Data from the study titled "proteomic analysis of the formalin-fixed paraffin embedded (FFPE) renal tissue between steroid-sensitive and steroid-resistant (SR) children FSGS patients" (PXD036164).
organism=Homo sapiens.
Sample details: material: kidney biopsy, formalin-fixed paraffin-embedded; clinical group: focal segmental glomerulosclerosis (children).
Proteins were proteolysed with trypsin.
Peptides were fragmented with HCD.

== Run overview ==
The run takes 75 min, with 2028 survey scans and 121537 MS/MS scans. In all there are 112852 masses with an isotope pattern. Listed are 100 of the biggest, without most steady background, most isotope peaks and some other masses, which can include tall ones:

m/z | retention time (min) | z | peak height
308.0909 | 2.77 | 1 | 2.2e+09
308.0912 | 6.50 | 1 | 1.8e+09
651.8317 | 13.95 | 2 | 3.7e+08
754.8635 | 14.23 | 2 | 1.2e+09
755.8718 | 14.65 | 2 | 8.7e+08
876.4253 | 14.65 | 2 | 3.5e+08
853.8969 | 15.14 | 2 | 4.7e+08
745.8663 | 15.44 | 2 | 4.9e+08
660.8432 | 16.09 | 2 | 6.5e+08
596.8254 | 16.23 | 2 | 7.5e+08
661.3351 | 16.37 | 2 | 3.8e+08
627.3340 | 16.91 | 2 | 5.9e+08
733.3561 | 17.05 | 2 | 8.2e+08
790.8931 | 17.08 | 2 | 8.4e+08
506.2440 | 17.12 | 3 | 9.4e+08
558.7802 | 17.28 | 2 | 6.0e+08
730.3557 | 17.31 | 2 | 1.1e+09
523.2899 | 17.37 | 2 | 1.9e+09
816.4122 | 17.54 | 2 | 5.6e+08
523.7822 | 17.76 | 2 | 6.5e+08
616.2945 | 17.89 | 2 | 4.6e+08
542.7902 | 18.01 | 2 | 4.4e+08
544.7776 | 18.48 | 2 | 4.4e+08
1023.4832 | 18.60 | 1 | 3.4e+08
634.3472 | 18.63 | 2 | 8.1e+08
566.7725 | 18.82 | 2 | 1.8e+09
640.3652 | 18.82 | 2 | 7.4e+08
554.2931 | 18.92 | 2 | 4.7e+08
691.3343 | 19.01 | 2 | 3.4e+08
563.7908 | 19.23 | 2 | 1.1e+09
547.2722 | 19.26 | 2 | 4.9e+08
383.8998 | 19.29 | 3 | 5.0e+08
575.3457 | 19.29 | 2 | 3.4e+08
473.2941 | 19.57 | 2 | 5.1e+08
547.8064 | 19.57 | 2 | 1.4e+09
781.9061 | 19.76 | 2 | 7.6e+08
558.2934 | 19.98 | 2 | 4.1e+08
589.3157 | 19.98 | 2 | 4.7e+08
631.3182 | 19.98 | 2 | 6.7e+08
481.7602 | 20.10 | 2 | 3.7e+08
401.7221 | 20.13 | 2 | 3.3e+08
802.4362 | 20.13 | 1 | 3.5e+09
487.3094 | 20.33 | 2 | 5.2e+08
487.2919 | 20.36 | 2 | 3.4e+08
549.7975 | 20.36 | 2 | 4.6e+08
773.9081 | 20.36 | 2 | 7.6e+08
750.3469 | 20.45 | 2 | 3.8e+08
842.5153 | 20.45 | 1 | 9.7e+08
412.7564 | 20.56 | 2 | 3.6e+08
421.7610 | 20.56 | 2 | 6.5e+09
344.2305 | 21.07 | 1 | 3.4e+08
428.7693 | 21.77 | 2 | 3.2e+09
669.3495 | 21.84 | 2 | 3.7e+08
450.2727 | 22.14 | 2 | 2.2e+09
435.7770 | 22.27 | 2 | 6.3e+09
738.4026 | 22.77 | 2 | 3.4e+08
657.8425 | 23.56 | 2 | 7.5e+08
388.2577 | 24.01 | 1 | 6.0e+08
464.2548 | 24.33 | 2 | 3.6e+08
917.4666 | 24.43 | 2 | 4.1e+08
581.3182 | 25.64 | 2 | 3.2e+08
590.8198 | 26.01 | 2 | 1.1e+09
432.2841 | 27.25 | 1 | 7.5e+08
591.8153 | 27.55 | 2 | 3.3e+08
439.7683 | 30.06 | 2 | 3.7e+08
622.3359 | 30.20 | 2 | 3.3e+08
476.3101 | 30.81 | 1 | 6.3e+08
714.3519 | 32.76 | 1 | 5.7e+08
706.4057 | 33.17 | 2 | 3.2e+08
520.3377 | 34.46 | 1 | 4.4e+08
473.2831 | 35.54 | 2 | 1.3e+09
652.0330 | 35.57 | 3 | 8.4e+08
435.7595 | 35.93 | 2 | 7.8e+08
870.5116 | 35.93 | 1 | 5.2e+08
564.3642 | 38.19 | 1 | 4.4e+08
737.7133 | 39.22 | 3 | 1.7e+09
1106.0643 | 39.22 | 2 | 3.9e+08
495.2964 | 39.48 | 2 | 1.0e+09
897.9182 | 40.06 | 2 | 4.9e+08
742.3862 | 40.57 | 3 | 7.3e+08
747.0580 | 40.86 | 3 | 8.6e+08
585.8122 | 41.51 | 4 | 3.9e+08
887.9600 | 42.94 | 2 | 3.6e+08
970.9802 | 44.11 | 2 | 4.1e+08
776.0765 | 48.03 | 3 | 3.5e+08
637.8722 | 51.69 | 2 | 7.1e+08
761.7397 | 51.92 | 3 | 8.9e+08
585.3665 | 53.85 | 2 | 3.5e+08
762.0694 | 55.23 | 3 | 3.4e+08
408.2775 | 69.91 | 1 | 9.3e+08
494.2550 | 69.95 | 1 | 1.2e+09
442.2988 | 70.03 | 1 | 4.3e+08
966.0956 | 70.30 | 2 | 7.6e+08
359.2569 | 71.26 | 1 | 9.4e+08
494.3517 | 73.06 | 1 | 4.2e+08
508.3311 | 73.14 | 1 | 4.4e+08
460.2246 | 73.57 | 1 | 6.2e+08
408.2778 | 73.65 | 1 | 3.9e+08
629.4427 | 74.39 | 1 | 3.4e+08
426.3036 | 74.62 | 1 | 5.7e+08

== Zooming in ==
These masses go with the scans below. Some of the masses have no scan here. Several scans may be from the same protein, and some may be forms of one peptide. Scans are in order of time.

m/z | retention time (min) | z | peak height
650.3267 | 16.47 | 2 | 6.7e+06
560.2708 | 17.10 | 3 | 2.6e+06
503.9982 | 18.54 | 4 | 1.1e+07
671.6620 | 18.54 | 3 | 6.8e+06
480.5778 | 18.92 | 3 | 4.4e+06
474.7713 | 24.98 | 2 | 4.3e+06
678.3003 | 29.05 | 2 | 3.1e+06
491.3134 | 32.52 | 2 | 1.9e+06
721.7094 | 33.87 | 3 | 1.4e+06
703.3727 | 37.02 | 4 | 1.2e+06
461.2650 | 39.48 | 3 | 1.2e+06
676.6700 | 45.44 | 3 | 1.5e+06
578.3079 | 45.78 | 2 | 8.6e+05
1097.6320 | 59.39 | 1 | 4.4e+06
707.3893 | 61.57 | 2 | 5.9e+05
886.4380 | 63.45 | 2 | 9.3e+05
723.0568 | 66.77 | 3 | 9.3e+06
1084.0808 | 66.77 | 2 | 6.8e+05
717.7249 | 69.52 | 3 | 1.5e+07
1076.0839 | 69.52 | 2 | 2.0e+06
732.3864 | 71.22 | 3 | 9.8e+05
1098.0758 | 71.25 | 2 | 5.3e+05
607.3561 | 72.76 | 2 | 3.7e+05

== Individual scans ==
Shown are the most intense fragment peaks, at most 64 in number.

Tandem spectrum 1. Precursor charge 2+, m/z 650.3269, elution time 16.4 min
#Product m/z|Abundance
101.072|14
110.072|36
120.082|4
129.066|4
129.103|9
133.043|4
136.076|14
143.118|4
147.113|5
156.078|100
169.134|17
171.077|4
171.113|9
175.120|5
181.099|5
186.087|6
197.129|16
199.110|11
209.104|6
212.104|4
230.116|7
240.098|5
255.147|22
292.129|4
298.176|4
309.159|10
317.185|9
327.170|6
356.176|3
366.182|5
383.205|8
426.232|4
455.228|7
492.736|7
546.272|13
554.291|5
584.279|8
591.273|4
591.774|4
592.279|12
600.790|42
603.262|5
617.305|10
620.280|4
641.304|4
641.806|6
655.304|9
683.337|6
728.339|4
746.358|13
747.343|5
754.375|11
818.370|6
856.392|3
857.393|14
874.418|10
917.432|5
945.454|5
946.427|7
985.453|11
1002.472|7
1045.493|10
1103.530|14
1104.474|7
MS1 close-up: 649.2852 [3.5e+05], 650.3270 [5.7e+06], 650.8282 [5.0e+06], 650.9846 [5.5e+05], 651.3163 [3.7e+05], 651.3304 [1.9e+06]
Peak assignments: 156.078 (y1) | 600.790 (y10++) | 110.072 (immonium H) | 255.147 (y2) | 169.134 (a2) | 197.129 (b2) | 1103.530 (y9) | 136.076 (immonium Y) | 857.393 (y7-NH3) | 101.072 (immonium Q) | 546.272 (y4) | 746.358 (y6) | 592.279 (y10-NH3++) | 754.375 (b7) | 199.110 (PT internal) | 985.453 (y8-NH3) | 617.305 (y5) | 1045.493 (b9) | 874.418 (y7) | 309.159 (y5++) | 171.113 (PT-CO internal) | 655.304 (PTQQEA internal) | 383.205 (y3) | 492.736 (y8-H2O++) | 230.116 (TQ internal) | 455.228 (PTQQ internal) | 1002.472 (y8) | 683.337 (b6) | 327.170 (PTQ internal) | 641.806 (p-NH3++) | 917.432 (b8) | 554.291 (b5) | 366.182 (y3-NH3) | 181.099 (PT-H2O internal) | 426.232 (b4) | 591.774 (y10-H2O++) | 728.339 (y6-H2O) | 641.304 (p-H2O++) | 212.104 (TQ-H2O internal) | 298.176 (b3) | 292.129 (YQ internal) | 856.392 (y7-H2O)
Peptide matches:
1. VPTQQEAYQVH 0.99
Source protein: Choline dehydrogenase, mitochondrial (CHDH, Q8NE62)

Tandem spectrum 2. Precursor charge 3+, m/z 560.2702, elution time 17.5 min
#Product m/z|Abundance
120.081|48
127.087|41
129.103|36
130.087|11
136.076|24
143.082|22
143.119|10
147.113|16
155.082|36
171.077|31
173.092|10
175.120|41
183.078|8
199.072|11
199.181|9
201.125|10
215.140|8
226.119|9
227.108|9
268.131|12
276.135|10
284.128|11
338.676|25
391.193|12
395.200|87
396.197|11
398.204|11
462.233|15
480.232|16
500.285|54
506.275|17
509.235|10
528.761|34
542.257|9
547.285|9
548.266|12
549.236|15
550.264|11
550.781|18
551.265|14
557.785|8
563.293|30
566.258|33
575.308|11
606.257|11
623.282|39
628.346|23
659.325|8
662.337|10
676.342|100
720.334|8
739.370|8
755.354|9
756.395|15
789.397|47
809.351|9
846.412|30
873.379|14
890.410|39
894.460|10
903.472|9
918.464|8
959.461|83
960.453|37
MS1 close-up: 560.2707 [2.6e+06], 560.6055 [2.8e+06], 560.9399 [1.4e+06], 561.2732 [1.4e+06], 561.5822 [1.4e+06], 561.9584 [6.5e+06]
Peak assignments: 676.342 (y6) | 395.200 (y7++) | 959.461 (y9) | 120.081 (immonium F) | 789.397 (y7) | 127.087 (GP-CO internal) | 175.120 (y1) | 890.410 (b10) | 623.282 (b7) | 155.082 (GP internal) | 528.761 (y10++) | 566.258 (b6) | 171.077 (b2) | 846.412 (y8) | 563.293 (y5) | 338.676 (y6++) | 143.082 (a2) | 506.275 (y4) | 480.232 (y9++) | 549.236 (b6-NH3) | 873.379 (b10-NH3) | 548.266 (y11-H2O++) | 268.131 (P[+15.9949]GP internal) | 284.128 (b3) | 550.264 (P[+15.9949]GPQGP internal) | 606.257 (b7-NH3) | 509.235 (P[+15.9949]P[+15.9949]GPQ internal) | 226.119 (PQ internal) | 720.334 (b8) | 659.325 (y6-NH3)
Peptide matches:
1. GP[+15.9949]P[+15.9949]GPQGPP[+15.9949]GP[+15.9949]P[+15.9949]GPSFR 0.35
2. GPP[+15.9949]GP[+15.9949]QGPP[+15.9949]GP[+15.9949]P[+15.9949]GPSFR 0.30
These differ only in where the modification sits.
Source protein: Collagen alpha-1(XVIII) chain (COL18A1, P39060), if the peptide is right

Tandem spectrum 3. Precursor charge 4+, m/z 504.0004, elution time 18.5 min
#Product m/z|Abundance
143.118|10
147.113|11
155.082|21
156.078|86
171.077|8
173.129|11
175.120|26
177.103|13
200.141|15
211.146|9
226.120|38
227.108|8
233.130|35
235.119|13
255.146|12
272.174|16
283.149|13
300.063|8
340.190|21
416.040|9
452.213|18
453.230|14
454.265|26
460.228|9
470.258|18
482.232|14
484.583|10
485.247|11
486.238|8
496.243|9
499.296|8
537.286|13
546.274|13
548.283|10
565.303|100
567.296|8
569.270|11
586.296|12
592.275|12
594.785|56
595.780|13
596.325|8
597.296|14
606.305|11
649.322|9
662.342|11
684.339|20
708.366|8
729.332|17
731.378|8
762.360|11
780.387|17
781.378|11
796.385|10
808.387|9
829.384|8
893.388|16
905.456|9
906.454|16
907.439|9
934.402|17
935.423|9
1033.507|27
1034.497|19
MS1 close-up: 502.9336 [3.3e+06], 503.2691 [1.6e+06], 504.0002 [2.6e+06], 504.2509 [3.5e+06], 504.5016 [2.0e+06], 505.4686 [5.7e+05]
Peak assignments: 565.303 (b5) | 156.078 (y1) | 594.785 (y11++) | 226.120 (PGA internal) | 1033.507 (b10-NH3) | 340.190 (b3) | 1034.497 (y9) | 729.332 (y6) | 893.388 (y16-NH3++) | 482.232 (y8++) | 597.296 (PGAPHH internal) | 592.275 (y5) | 255.146 (y2) | 662.342 (b6) | 548.283 (b5-NH3) | 808.387 (b7-NH3) | 211.146 (b2) | 905.456 (b8-NH3) | 486.238 (PQPY internal)
Peptide matches:
1. LPEPQPYPGAPHHSSYVH 0.99
Source protein: Collagen alpha-1(XVIII) chain (COL18A1, P39060)

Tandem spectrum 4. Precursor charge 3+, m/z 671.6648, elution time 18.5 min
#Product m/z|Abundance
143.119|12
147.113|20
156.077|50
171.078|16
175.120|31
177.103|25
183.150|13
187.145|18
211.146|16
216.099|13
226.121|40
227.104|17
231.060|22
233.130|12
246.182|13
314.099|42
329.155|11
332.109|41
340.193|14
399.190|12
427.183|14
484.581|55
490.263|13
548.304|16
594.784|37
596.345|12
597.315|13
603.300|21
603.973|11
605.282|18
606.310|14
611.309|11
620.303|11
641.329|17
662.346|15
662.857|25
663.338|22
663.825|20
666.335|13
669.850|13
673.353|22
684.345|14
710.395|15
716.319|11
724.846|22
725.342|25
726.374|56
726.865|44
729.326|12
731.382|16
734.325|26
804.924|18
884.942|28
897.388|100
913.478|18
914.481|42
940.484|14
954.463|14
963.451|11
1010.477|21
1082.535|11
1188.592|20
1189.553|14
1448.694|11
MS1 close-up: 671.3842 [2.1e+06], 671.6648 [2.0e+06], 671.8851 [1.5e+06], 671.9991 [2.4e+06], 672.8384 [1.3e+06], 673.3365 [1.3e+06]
Same neutral mass as scan 3, at another charge and at about the same time. The peaks in common include that scan's b2, b3, b6, y1, y6 and y11++.
Peak assignments: 156.077 (y1) | 594.784 (y11++) | 725.342 (y13++ isotope) | 724.846 (y13++) | 211.146 (b2) | 662.346 (b6) | 340.193 (b3) | 183.150 (a2) | 729.326 (y6) | 963.451 (y8) | 1448.694 (y13)
Peptide matches:
1. LPEPQPYPGAPHHSSYVH 0.85
Source protein: Collagen alpha-1(XVIII) chain (COL18A1, P39060)

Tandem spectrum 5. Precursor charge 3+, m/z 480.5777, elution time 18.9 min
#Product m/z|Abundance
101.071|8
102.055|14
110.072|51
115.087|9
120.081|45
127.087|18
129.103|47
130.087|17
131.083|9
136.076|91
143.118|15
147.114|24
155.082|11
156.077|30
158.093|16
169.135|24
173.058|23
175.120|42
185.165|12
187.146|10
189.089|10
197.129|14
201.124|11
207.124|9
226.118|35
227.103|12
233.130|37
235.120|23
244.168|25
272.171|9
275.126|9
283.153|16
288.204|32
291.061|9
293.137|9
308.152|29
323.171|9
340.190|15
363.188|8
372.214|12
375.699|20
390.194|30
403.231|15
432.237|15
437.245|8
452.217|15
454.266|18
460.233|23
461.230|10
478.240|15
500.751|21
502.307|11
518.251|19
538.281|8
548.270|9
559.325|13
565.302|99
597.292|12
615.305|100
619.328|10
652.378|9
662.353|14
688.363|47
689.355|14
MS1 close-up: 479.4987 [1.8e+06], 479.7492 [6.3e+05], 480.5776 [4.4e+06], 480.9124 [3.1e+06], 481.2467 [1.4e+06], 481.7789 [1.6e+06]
Relative to scan 3, this peptide measures about 573.26 Da lighter. The peaks in common include scan 3's b3, b5, b6 and y1. Moved by the same mass, divided by the ion's charge: scan 3's y9 to 461.230 (y4 here), y11++ to 308.152 (y6++ here).
Peak assignments: 615.305 (y6) | 565.302 (b5) | 136.076 (immonium Y) | 110.072 (immonium H) | 156.077 (y1) | 390.194 (y3) | 308.152 (y6++) | 460.233 (PGAPH internal) | 518.251 (y5) | 340.190 (b3) | 452.217 (PEPQ internal) | 662.353 (b6) | 102.055 (immonium E) | 461.230 (y4) | 293.137 (y2) | 275.126 (y2-H2O) | 548.270 (b5-NH3) | 101.071 (immonium Q) | 437.245 (b4)
Peptide matches:
1. LPEPQPYPGAPHH 0.99
Source protein: Collagen alpha-1(XVIII) chain (COL18A1, P39060)

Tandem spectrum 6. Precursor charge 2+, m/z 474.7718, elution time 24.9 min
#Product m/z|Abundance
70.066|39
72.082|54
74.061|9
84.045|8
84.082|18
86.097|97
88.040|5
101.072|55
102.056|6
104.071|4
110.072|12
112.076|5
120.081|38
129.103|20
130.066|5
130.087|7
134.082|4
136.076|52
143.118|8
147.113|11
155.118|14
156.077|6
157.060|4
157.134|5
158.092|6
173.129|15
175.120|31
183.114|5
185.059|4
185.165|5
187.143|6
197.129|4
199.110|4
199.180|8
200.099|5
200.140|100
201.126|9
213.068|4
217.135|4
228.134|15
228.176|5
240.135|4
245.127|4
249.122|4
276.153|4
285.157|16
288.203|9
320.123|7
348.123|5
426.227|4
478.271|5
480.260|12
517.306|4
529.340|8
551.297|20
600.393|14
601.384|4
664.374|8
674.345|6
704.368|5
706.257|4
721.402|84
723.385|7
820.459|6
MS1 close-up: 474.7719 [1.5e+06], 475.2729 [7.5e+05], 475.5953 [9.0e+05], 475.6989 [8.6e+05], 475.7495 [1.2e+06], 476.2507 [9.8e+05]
Peak assignments: 200.140 (a2) | 86.097 (immonium L/I) | 721.402 (y7) | 101.072 (a1) | 72.082 (immonium V) | 120.081 (immonium F) | 175.120 (y1) | 551.297 (y5) | 285.157 (b3) | 228.134 (b2) | 480.260 (y4) | 74.061 (immonium T) | 664.374 (y6) | 820.459 (y8) | 158.092 (y1-NH3) | 704.368 (y7-NH3) | 276.153 (y5++)
Peptide matches:
1. [+57.0215]-AVGLAGTFR 0.80
Source protein: Collagen alpha-1(XVIII) chain (COL18A1, P39060), if the peptide is right

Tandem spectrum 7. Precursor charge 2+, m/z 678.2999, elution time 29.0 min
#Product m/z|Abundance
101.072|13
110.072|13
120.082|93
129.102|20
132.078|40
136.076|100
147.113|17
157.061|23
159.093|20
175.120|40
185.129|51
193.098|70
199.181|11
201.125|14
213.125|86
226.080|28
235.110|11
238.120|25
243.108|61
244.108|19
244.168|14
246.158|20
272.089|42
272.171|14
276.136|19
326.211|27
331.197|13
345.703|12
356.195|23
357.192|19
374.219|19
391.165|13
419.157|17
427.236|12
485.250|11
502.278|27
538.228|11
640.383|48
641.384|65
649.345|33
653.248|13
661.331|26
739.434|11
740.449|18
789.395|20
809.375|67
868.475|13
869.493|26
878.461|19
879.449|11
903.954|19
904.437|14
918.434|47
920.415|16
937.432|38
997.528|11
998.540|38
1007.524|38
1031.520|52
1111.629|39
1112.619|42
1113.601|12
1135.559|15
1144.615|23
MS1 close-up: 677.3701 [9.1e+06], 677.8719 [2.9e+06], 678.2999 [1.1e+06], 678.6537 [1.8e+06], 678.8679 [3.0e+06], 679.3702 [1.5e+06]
Peak assignments: 120.082 (immonium F) | 809.375 (y6) | 272.089 (b3) | 175.120 (y1) | 937.432 (y7) | 649.345 (y5) | 502.278 (y4) | 157.061 (b2) | 246.158 (y2) | 374.219 (y3) | 357.192 (y3-NH3) | 419.157 (b4) | 920.415 (y7-NH3) | 101.072 (immonium Q) | 391.165 (a4) | 485.250 (y4-NH3)
Peptide matches:
1. [+27.9949]-GADFQC[+57.0215]FQQAR 0.85
Source protein: Collagen alpha-1(XVIII) chain (COL18A1, P39060)

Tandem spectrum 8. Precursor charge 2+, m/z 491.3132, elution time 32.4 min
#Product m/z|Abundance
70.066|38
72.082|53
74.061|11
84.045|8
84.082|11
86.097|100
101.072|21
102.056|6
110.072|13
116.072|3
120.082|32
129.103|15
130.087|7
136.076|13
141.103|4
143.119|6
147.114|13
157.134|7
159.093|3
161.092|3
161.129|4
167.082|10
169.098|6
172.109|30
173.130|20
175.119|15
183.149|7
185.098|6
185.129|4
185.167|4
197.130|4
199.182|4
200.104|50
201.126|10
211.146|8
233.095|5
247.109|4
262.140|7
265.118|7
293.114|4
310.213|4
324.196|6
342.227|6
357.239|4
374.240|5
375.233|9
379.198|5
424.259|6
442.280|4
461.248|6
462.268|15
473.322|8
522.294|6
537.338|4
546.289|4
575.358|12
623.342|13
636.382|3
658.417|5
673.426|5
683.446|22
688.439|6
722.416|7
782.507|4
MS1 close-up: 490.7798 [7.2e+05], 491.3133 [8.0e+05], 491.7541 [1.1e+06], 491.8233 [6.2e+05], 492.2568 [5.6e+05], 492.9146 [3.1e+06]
Peak assignments: 86.097 (immonium L/I) | 72.082 (immonium V) | 200.104 (b2) | 70.066 (immonium P) | 172.109 (a2) | 683.446 (y6) | 101.072 (a1) | 129.103 (y1-H2O) | 147.114 (y1) | 84.082 (immonium K-NH3) | 211.146 (PI internal) | 130.087 (y1-NH3) | 183.149 (PI-CO internal) | 722.416 (b7) | 424.259 (PIVN internal) | 342.227 (y6++) | 374.240 (y3) | 310.213 (VPI internal) | 197.130 (VP internal) | 537.338 (PIVNL internal) | 782.507 (y7)
Peptide matches:
1. [+57.0215]-AAVPIVNLK 0.45
Source protein: Collagen alpha-1(XVIII) chain (COL18A1, P39060), if the peptide is right

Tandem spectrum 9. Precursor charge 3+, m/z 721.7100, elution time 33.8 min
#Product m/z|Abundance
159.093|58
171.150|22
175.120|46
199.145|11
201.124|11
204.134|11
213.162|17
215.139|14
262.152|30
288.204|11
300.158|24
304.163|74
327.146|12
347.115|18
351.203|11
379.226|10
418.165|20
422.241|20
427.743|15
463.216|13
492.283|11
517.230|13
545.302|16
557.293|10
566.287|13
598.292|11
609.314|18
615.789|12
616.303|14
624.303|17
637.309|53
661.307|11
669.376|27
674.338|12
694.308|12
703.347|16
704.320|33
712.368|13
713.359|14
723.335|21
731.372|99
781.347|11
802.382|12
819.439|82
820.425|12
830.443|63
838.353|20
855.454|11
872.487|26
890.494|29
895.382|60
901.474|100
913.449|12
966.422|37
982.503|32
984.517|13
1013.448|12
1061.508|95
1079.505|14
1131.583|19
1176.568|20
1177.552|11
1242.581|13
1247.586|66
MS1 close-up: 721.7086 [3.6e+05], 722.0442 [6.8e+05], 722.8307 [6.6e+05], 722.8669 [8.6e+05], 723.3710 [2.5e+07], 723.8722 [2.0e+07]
Peak assignments: 1061.508 (y11-H2O) | 895.382 (y9) | 637.309 (y13++) | 175.120 (y1) | 966.422 (y10) | 262.152 (y2) | 890.494 (b9) | 872.487 (b9-H2O) | 300.158 (TTP internal) | 838.353 (y8) | 1176.568 (y12) | 1079.505 (y11) | 694.308 (y6) | 492.283 (b5) | 781.347 (y7)
Peptide matches:
1. LPAP[+15.9949]PPVTTPPLAGGSSTEDSR 0.20
2. LP[+15.9949]APPPVTTPPLAGGSSTEDSR 0.20
3. LPAPP[+15.9949]PVTTPPLAGGSSTEDSR 0.20
4. LPAPPP[+15.9949]VTTPPLAGGSSTEDSR 0.05
These differ only in where the modification sits.
Source protein: Collagen alpha-1(XVIII) chain (COL18A1, P39060), if the peptide is right

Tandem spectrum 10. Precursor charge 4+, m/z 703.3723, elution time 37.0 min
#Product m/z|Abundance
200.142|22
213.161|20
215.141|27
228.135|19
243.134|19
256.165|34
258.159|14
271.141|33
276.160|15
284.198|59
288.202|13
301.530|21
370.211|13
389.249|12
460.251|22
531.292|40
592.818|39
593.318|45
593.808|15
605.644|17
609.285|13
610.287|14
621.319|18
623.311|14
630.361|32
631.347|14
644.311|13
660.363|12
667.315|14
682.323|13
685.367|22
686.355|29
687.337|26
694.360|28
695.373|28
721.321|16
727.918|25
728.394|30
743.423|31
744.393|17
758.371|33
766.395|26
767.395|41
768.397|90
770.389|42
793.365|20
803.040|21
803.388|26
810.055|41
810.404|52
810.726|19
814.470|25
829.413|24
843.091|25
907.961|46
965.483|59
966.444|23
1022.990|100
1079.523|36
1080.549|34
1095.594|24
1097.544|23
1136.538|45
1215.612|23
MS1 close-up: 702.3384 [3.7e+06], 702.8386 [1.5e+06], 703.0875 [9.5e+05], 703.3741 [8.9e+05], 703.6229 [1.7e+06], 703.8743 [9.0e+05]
Peak assignments: 1022.990 (y19++) | 284.198 (b3) | 965.483 (y18++) | 907.961 (y17++) | 1136.538 (y21++) | 593.318 (y11-NH3++ isotope) | 810.055 (y22+++) | 531.292 (y5) | 592.818 (y11-NH3++) | 1079.523 (y20++) | 630.361 (y6) | 814.470 (y8) | 843.091 (y23+++) | 460.251 (y4) | 228.135 (VAG internal) | 621.319 (b12++) | 605.644 (y17+++) | 682.323 (y19+++) | 370.211 (VK[+27.9949]N internal)
Peptide matches:
1. AVIVK[+27.9949]NIDDGTSDRPYSHALVAGIDR 0.40
Source protein: Large ribosomal subunit protein eL27 (RPL27, P61353), if the peptide is right

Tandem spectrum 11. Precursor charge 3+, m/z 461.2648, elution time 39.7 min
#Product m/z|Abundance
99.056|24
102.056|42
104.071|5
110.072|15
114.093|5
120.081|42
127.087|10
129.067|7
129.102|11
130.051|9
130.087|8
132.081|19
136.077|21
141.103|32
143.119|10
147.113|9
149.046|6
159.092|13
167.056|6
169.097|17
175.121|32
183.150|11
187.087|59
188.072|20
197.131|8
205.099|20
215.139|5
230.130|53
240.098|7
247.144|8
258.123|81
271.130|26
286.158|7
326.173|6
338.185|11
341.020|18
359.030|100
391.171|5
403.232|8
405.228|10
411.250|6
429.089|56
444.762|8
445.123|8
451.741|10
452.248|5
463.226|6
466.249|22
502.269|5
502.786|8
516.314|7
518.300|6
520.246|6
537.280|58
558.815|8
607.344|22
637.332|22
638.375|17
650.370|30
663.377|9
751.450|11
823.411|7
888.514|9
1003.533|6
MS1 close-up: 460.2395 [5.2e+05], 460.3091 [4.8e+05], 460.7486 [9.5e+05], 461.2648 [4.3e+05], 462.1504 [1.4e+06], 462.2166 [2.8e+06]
Peak assignments: 141.103 (a2) | 175.121 (y1) | 607.344 (y10++) | 169.097 (b2) | 638.375 (y5) | 110.072 (immonium H) | 751.450 (y6) | 405.228 (y10+++) | 888.514 (y7) | 558.815 (y9++) | 444.762 (y7++) | 1003.533 (y8) | 411.250 (y3) | 502.269 (y8++)
Peptide matches:
1. PAPLDHINLHVR 0.99
Source protein: Maltase-glucoamylase (MGAM, O43451)

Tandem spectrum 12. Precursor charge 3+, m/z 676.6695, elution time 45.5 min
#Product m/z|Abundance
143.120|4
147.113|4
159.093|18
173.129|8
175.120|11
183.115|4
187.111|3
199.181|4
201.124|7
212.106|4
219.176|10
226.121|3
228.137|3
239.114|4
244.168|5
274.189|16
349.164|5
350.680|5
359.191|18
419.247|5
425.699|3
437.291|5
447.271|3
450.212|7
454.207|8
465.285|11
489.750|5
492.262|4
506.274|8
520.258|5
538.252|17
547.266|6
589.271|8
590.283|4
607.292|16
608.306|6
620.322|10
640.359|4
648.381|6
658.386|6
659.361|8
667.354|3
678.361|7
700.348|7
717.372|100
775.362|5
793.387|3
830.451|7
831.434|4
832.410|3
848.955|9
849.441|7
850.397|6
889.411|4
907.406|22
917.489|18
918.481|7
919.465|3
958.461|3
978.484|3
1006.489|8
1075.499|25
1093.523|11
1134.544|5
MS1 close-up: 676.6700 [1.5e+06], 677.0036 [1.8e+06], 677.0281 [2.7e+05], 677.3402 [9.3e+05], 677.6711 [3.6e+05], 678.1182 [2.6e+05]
Peak assignments: 907.406 (b8) | 175.120 (y1) | 830.451 (y8) | 850.397 (b7) | 889.411 (b8-H2O)
Peptide matches:
1. LTFIDMEGSGFGGDLEALR 0.60
Source protein: Collagen alpha-1(XVIII) chain (COL18A1, P39060), if the peptide is right

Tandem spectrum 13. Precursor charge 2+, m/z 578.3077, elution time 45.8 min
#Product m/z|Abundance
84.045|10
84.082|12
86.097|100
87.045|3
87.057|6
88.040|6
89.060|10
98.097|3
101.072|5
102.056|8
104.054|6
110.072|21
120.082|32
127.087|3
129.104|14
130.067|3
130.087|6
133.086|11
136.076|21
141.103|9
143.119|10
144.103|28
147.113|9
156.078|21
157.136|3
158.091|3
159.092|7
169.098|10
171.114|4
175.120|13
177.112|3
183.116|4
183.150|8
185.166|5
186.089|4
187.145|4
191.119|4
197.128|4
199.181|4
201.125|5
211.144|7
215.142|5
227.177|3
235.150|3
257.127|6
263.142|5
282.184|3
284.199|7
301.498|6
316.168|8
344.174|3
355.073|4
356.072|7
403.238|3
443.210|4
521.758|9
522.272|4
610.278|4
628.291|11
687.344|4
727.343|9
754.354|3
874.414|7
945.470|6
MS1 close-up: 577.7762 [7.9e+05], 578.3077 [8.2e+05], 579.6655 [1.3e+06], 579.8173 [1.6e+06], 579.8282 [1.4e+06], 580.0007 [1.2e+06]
Peak assignments: 86.097 (immonium L/I) | 120.082 (immonium F) | 110.072 (immonium H) | 156.078 (y1) | 628.291 (y5) | 169.098 (PA internal) | 84.045 (immonium Q-NH3) | 727.343 (y6) | 141.103 (PA-CO internal) | 521.758 (y9++) | 316.168 (PAF internal) | 183.150 (a2) | 211.144 (b2) | 159.092 (immonium W) | 874.414 (y7) | 945.470 (y8) | 257.127 (y2) | 101.072 (immonium Q) | 443.210 (y3) | 610.278 (y5-H2O) | 186.089 (GQ internal) | 282.184 (b3)
Peptide matches:
1. LPAFVGQWTH 0.99
Source protein: Collagen alpha-1(XVIII) chain (COL18A1, P39060)

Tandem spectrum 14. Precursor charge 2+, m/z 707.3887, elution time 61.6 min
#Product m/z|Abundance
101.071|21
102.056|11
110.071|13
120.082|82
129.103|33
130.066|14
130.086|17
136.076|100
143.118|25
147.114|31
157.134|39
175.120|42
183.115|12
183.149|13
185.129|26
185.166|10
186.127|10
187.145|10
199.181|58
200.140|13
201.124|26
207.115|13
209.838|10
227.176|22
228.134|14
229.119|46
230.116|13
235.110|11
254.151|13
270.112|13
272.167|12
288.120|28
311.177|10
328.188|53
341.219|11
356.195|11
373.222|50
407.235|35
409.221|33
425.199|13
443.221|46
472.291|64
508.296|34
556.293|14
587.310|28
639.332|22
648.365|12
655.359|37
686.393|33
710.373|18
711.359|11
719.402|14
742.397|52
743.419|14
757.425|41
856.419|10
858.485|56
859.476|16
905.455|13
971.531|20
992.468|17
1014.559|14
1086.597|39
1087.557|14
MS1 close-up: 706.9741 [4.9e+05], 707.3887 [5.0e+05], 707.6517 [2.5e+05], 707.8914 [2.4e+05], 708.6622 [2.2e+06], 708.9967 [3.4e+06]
Peak assignments: 472.291 (y4) | 858.485 (y8) | 328.188 (b3) | 373.222 (y3) | 229.119 (b2) | 443.221 (b4) | 175.120 (y1) | 757.425 (y7) | 1086.597 (y10) | 686.393 (y6) | 587.310 (y5) | 201.124 (a2) | 639.332 (b6-H2O) | 710.373 (b7-H2O) | 556.293 (b5) | 425.199 (b4-H2O) | 356.195 (y3-NH3)
Peptide matches:
1. [+27.9949]-SLVDLTAVDVPTR 0.85
Source protein: NADH dehydrogenase [ubiquinone] iron-sulfur protein 3, mitochondrial (NDUFS3, O75489)

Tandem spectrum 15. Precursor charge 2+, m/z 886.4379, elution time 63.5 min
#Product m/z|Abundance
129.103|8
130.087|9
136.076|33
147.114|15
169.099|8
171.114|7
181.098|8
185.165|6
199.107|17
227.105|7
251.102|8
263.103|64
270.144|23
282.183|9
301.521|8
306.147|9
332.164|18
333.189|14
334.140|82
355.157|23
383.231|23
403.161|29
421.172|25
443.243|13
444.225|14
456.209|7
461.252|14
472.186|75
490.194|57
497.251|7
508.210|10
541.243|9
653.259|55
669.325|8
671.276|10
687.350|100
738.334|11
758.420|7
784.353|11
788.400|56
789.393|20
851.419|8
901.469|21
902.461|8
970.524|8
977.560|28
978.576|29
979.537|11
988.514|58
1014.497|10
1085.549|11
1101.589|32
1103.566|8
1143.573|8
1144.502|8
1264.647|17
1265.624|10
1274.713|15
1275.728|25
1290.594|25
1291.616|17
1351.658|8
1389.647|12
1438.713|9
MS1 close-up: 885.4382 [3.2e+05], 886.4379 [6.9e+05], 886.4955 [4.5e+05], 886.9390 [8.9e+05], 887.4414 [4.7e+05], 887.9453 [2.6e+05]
Peak assignments: 687.350 (y5) | 334.140 (b3) | 263.103 (b2) | 988.514 (y8) | 490.194 (b5-H2O) | 788.400 (y6) | 653.259 (b6-H2O) | 136.076 (immonium Y) | 1101.589 (y9) | 403.161 (b4-H2O) | 421.172 (b4) | 901.469 (y7) | 199.107 (TP internal) | 1264.647 (y10) | 147.114 (y1) | 461.252 (y3) | 444.225 (y3-NH3) | 333.189 (y2) | 443.243 (y3-H2O) | 784.353 (b7) | 508.210 (b5) | 671.276 (b6) | 1438.713 (y12) | 306.147 (a3) | 541.243 (PEQW internal) | 130.087 (y1-NH3) | 181.098 (TP-H2O internal) | 251.102 (SY internal) | 129.103 (y1-H2O) | 669.325 (y5-H2O) | 456.209 (TPEQ internal) | 171.114 (TP-CO internal) | 227.105 (PE internal)
Peptide matches:
1. [+27.9949]-YAASSYLSLTPEQWK 0.90
Source protein: Immunoglobulin lambda constant 2 (IGLC2, P0DOY2) (or a close relative)

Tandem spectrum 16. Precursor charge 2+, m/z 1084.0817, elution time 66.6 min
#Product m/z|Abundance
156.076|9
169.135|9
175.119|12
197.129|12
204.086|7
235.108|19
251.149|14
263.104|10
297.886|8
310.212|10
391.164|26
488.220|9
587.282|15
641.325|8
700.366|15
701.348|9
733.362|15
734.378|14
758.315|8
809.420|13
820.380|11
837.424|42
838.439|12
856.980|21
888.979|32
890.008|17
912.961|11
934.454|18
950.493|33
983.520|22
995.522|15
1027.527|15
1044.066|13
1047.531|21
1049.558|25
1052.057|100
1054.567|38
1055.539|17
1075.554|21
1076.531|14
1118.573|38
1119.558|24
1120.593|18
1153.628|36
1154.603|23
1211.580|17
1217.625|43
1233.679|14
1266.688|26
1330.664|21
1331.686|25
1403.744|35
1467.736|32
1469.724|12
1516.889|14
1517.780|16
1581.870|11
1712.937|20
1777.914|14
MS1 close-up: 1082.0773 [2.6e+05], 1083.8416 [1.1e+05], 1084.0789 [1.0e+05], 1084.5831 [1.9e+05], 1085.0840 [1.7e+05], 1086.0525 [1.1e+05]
Peak assignments: 1217.625 (y12) | 837.424 (b7) | 1054.567 (y11-CH4SO) | 1118.573 (y11) | 1153.628 (y12-CH4SO) | 950.493 (b8) | 888.979 (y17++) | 391.164 (b3) | 1049.558 (b9) | 983.520 (y10-CH4SO) | 1047.531 (y10) | 1075.554 (p-NH3++) | 235.108 (a2) | 934.454 (y9) | 1120.593 (b10) | 587.282 (b5) | 700.366 (b6) | 733.362 (y7) | 734.378 (y14++) | 1233.679 (b11) | 175.119 (y1) | 263.104 (b2) | 310.212 (PVL internal) | 488.220 (b4)
Peptide matches:
1. DFQPVLHLVALNSPLSGGM[+15.9949]R 0.99
Source protein: Collagen alpha-1(XVIII) chain (COL18A1, P39060)

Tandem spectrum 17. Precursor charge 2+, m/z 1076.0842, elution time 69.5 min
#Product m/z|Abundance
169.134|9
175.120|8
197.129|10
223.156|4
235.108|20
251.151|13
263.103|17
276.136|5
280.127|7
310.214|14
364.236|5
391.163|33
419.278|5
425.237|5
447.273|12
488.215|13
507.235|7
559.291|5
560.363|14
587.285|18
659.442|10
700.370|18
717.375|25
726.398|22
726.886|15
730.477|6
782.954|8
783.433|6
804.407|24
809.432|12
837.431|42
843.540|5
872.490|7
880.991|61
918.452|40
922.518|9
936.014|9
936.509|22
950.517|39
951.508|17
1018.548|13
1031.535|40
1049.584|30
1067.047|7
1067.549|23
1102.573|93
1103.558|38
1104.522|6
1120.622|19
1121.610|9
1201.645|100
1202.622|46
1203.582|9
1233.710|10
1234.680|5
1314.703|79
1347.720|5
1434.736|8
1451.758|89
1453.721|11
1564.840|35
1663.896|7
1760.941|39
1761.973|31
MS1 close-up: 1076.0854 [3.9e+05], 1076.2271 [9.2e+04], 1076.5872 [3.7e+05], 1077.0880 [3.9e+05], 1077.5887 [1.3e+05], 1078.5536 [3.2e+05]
Compared with scan 16, this peptide measures about 15.99 Da lighter. The peaks in common include that scan's b2, b3, b4, b5, b6, b7 and y1. Shifted by that mass: that scan's y7 to 717.375, y9 to 918.452, y10 to 1031.535, y11 to 1102.573, y12 to 1201.645.
Peak assignments: 1201.645 (y12) | 1102.573 (y11) | 880.991 (y17++) | 837.431 (b7) | 918.452 (y9) | 1031.535 (y10) | 950.517 (b8) | 391.163 (b3) | 1049.584 (b9) | 717.375 (y7) | 804.407 (y8) | 936.509 (y18-NH3++) | 726.398 (y14++) | 235.108 (a2) | 1120.622 (b10) | 587.285 (b5) | 700.370 (b6) | 263.103 (b2) | 310.214 (PVL internal) | 251.151 (LH internal) | 488.215 (b4) | 809.432 (a7) | 447.273 (PVLH internal) | 197.129 (PV internal) | 1233.710 (b11) | 936.014 (y18-H2O++) | 922.518 (a8) | 169.134 (PV-CO internal) | 175.120 (y1) | 872.490 (y17-NH3++) | 507.235 (y5) | 364.236 (LHL internal) | 559.291 (a5) | 276.136 (FQ internal) | 223.156 (LH-CO internal)
Peptide matches:
1. DFQPVLHLVALNSPLSGGMR 0.99
Source protein: Collagen alpha-1(XVIII) chain (COL18A1, P39060)

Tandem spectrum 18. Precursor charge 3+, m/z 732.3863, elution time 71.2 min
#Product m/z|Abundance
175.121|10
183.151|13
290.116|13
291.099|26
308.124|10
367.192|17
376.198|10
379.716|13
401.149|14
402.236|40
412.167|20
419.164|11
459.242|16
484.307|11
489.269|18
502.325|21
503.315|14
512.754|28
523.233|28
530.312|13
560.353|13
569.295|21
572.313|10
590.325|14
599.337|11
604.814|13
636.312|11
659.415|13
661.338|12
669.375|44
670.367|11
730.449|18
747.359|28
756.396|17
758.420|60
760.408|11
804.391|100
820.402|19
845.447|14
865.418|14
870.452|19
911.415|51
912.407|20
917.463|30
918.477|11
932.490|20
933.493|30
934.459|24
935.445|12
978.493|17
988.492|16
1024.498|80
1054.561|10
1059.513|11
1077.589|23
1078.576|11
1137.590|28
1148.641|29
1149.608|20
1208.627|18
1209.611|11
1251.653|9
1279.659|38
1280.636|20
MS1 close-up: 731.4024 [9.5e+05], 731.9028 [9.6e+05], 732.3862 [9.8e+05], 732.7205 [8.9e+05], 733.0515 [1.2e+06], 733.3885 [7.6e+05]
Relative to scan 16, the neutral mass is about 27.99 Da heavier. Shared peaks include that scan's y1 and y9. Moved by the same mass: scan 16's b2 to 291.099, b7 to 865.418, b8 to 978.493.
Peak assignments: 669.375 (y7-CH4SO) | 523.233 (y5) | 291.099 (b2) | 934.459 (y9) | 1077.589 (b9) | 820.402 (y8) | 870.452 (y9-CH4SO) | 978.493 (b8) | 367.192 (y7++) | 865.418 (b7) | 401.149 (b3-H2O) | 419.164 (b3) | 636.312 (y6) | 175.121 (y1)
Peptide matches:
1. [+27.9949]-DFQPVLHLVALNSPLSGGM[+15.9949]R 0.85
Source protein: Collagen alpha-1(XVIII) chain (COL18A1, P39060)

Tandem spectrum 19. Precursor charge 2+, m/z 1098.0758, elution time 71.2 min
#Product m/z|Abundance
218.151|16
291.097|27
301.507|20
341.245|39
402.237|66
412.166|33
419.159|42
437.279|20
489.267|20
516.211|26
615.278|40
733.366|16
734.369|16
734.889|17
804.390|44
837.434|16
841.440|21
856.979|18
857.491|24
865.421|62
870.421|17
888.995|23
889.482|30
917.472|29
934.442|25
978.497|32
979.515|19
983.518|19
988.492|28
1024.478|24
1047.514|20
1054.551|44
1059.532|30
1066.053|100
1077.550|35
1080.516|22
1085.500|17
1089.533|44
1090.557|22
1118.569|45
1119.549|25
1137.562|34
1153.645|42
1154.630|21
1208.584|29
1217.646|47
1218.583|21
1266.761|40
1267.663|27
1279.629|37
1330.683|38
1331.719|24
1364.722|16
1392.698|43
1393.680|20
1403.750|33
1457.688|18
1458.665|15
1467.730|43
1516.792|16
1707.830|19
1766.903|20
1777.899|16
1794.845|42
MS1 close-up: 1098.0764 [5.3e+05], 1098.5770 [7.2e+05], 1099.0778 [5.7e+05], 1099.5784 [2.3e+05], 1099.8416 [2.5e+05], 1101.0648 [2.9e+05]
Same neutral mass as scan 18, at another charge and at about the same time. Recurring here: scan 18's b2, b3, b7, b8 and y9.
Peak assignments: 865.421 (b7) | 1217.646 (y12) | 1118.569 (y11) | 1089.533 (p-NH3++) | 419.159 (b3) | 615.278 (b5) | 978.497 (b8) | 291.097 (b2) | 516.211 (b4) | 934.442 (y9) | 888.995 (y17++) | 1047.514 (y10) | 733.366 (y7)
Peptide matches:
1. [+27.9949]-DFQPVLHLVALNSPLSGGM[+15.9949]R 0.70
2. [+27.9949]-DFQPVLHLVALNSP[+15.9949]LSGGMR 0.15
These differ only in where the modification sits.
Source protein: Collagen alpha-1(XVIII) chain (COL18A1, P39060)

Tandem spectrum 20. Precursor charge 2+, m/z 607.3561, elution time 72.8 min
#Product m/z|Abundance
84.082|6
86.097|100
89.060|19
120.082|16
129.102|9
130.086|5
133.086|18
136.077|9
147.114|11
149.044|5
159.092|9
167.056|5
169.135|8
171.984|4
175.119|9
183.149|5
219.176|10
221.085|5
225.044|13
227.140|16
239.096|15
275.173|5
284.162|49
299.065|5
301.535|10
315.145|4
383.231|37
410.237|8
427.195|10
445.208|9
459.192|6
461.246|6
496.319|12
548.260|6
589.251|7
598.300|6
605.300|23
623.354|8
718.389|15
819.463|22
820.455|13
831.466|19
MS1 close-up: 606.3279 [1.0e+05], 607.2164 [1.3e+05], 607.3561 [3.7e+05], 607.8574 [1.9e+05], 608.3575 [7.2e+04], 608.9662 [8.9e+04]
Peak assignments: 86.097 (immonium L/I) | 284.162 (b3) | 383.231 (b4) | 605.300 (y5) | 831.466 (y7) | 227.140 (b2) | 718.389 (y6) | 496.319 (b5) | 147.114 (y1) | 129.102 (y1-H2O) | 159.092 (immonium W) | 84.082 (immonium K-NH3) | 461.246 (y3) | 130.086 (y1-NH3) | 275.173 (y2) | 315.145 (WQ internal)
Peptide matches:
1. [+27.9949]-VVGVLLGSWQK 0.90
Source protein: 26S proteasome non-ATPase regulatory subunit 7 (PSMD7, P51665)

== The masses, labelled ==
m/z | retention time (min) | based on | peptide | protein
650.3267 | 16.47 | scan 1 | VPTQQEAYQVH | CHDH
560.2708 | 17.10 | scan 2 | GP[+15.9949]P[+15.9949]GPQGPP[+15.9949]GP[+15.9949]P[+15.9949]GPSFR (only a guess) | COL18A1, if the peptide is right
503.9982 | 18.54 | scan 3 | LPEPQPYPGAPHHSSYVH | COL18A1
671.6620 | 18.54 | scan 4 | LPEPQPYPGAPHHSSYVH | COL18A1
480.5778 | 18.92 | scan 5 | LPEPQPYPGAPHH | COL18A1
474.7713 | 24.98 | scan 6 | [+57.0215]-AVGLAGTFR (uncertain) | COL18A1, if the peptide is right
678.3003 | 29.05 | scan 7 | [+27.9949]-GADFQC[+57.0215]FQQAR | COL18A1
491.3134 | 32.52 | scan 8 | [+57.0215]-AAVPIVNLK (only a guess) | COL18A1, if the peptide is right
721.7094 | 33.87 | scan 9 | LPAP[+15.9949]PPVTTPPLAGGSSTEDSR (only a guess) | COL18A1, if the peptide is right
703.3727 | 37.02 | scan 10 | AVIVK[+27.9949]NIDDGTSDRPYSHALVAGIDR (only a guess) | RPL27, if the peptide is right
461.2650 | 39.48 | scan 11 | PAPLDHINLHVR | MGAM
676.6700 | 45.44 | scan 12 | LTFIDMEGSGFGGDLEALR (uncertain) | COL18A1, if the peptide is right
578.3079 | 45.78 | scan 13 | LPAFVGQWTH | COL18A1
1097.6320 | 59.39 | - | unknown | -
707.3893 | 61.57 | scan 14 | [+27.9949]-SLVDLTAVDVPTR | NDUFS3
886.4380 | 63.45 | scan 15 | [+27.9949]-YAASSYLSLTPEQWK | IGLC2 (or a close relative)
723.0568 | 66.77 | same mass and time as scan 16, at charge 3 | DFQPVLHLVALNSPLSGGM[+15.9949]R | COL18A1
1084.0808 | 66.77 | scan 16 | DFQPVLHLVALNSPLSGGM[+15.9949]R | COL18A1
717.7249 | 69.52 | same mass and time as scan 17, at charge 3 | DFQPVLHLVALNSPLSGGMR | COL18A1
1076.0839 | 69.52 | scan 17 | DFQPVLHLVALNSPLSGGMR | COL18A1
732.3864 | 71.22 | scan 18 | [+27.9949]-DFQPVLHLVALNSPLSGGM[+15.9949]R | COL18A1
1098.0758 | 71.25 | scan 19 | [+27.9949]-DFQPVLHLVALNSPLSGGM[+15.9949]R (site uncertain) | COL18A1
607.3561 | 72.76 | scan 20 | [+27.9949]-VVGVLLGSWQK | PSMD7

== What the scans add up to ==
- Scans 3, 4, 5, 7, 13, 16, 17, 18 and 19: 5 peptides of Collagen alpha-1(XVIII) chain (COL18A1, P39060). These scans cover residues 570-579, 1543-1560, 1576-1595 and 1599-1609 of its 1754 residues. Scans 2, 6, 8, 9 and 12 may belong here too.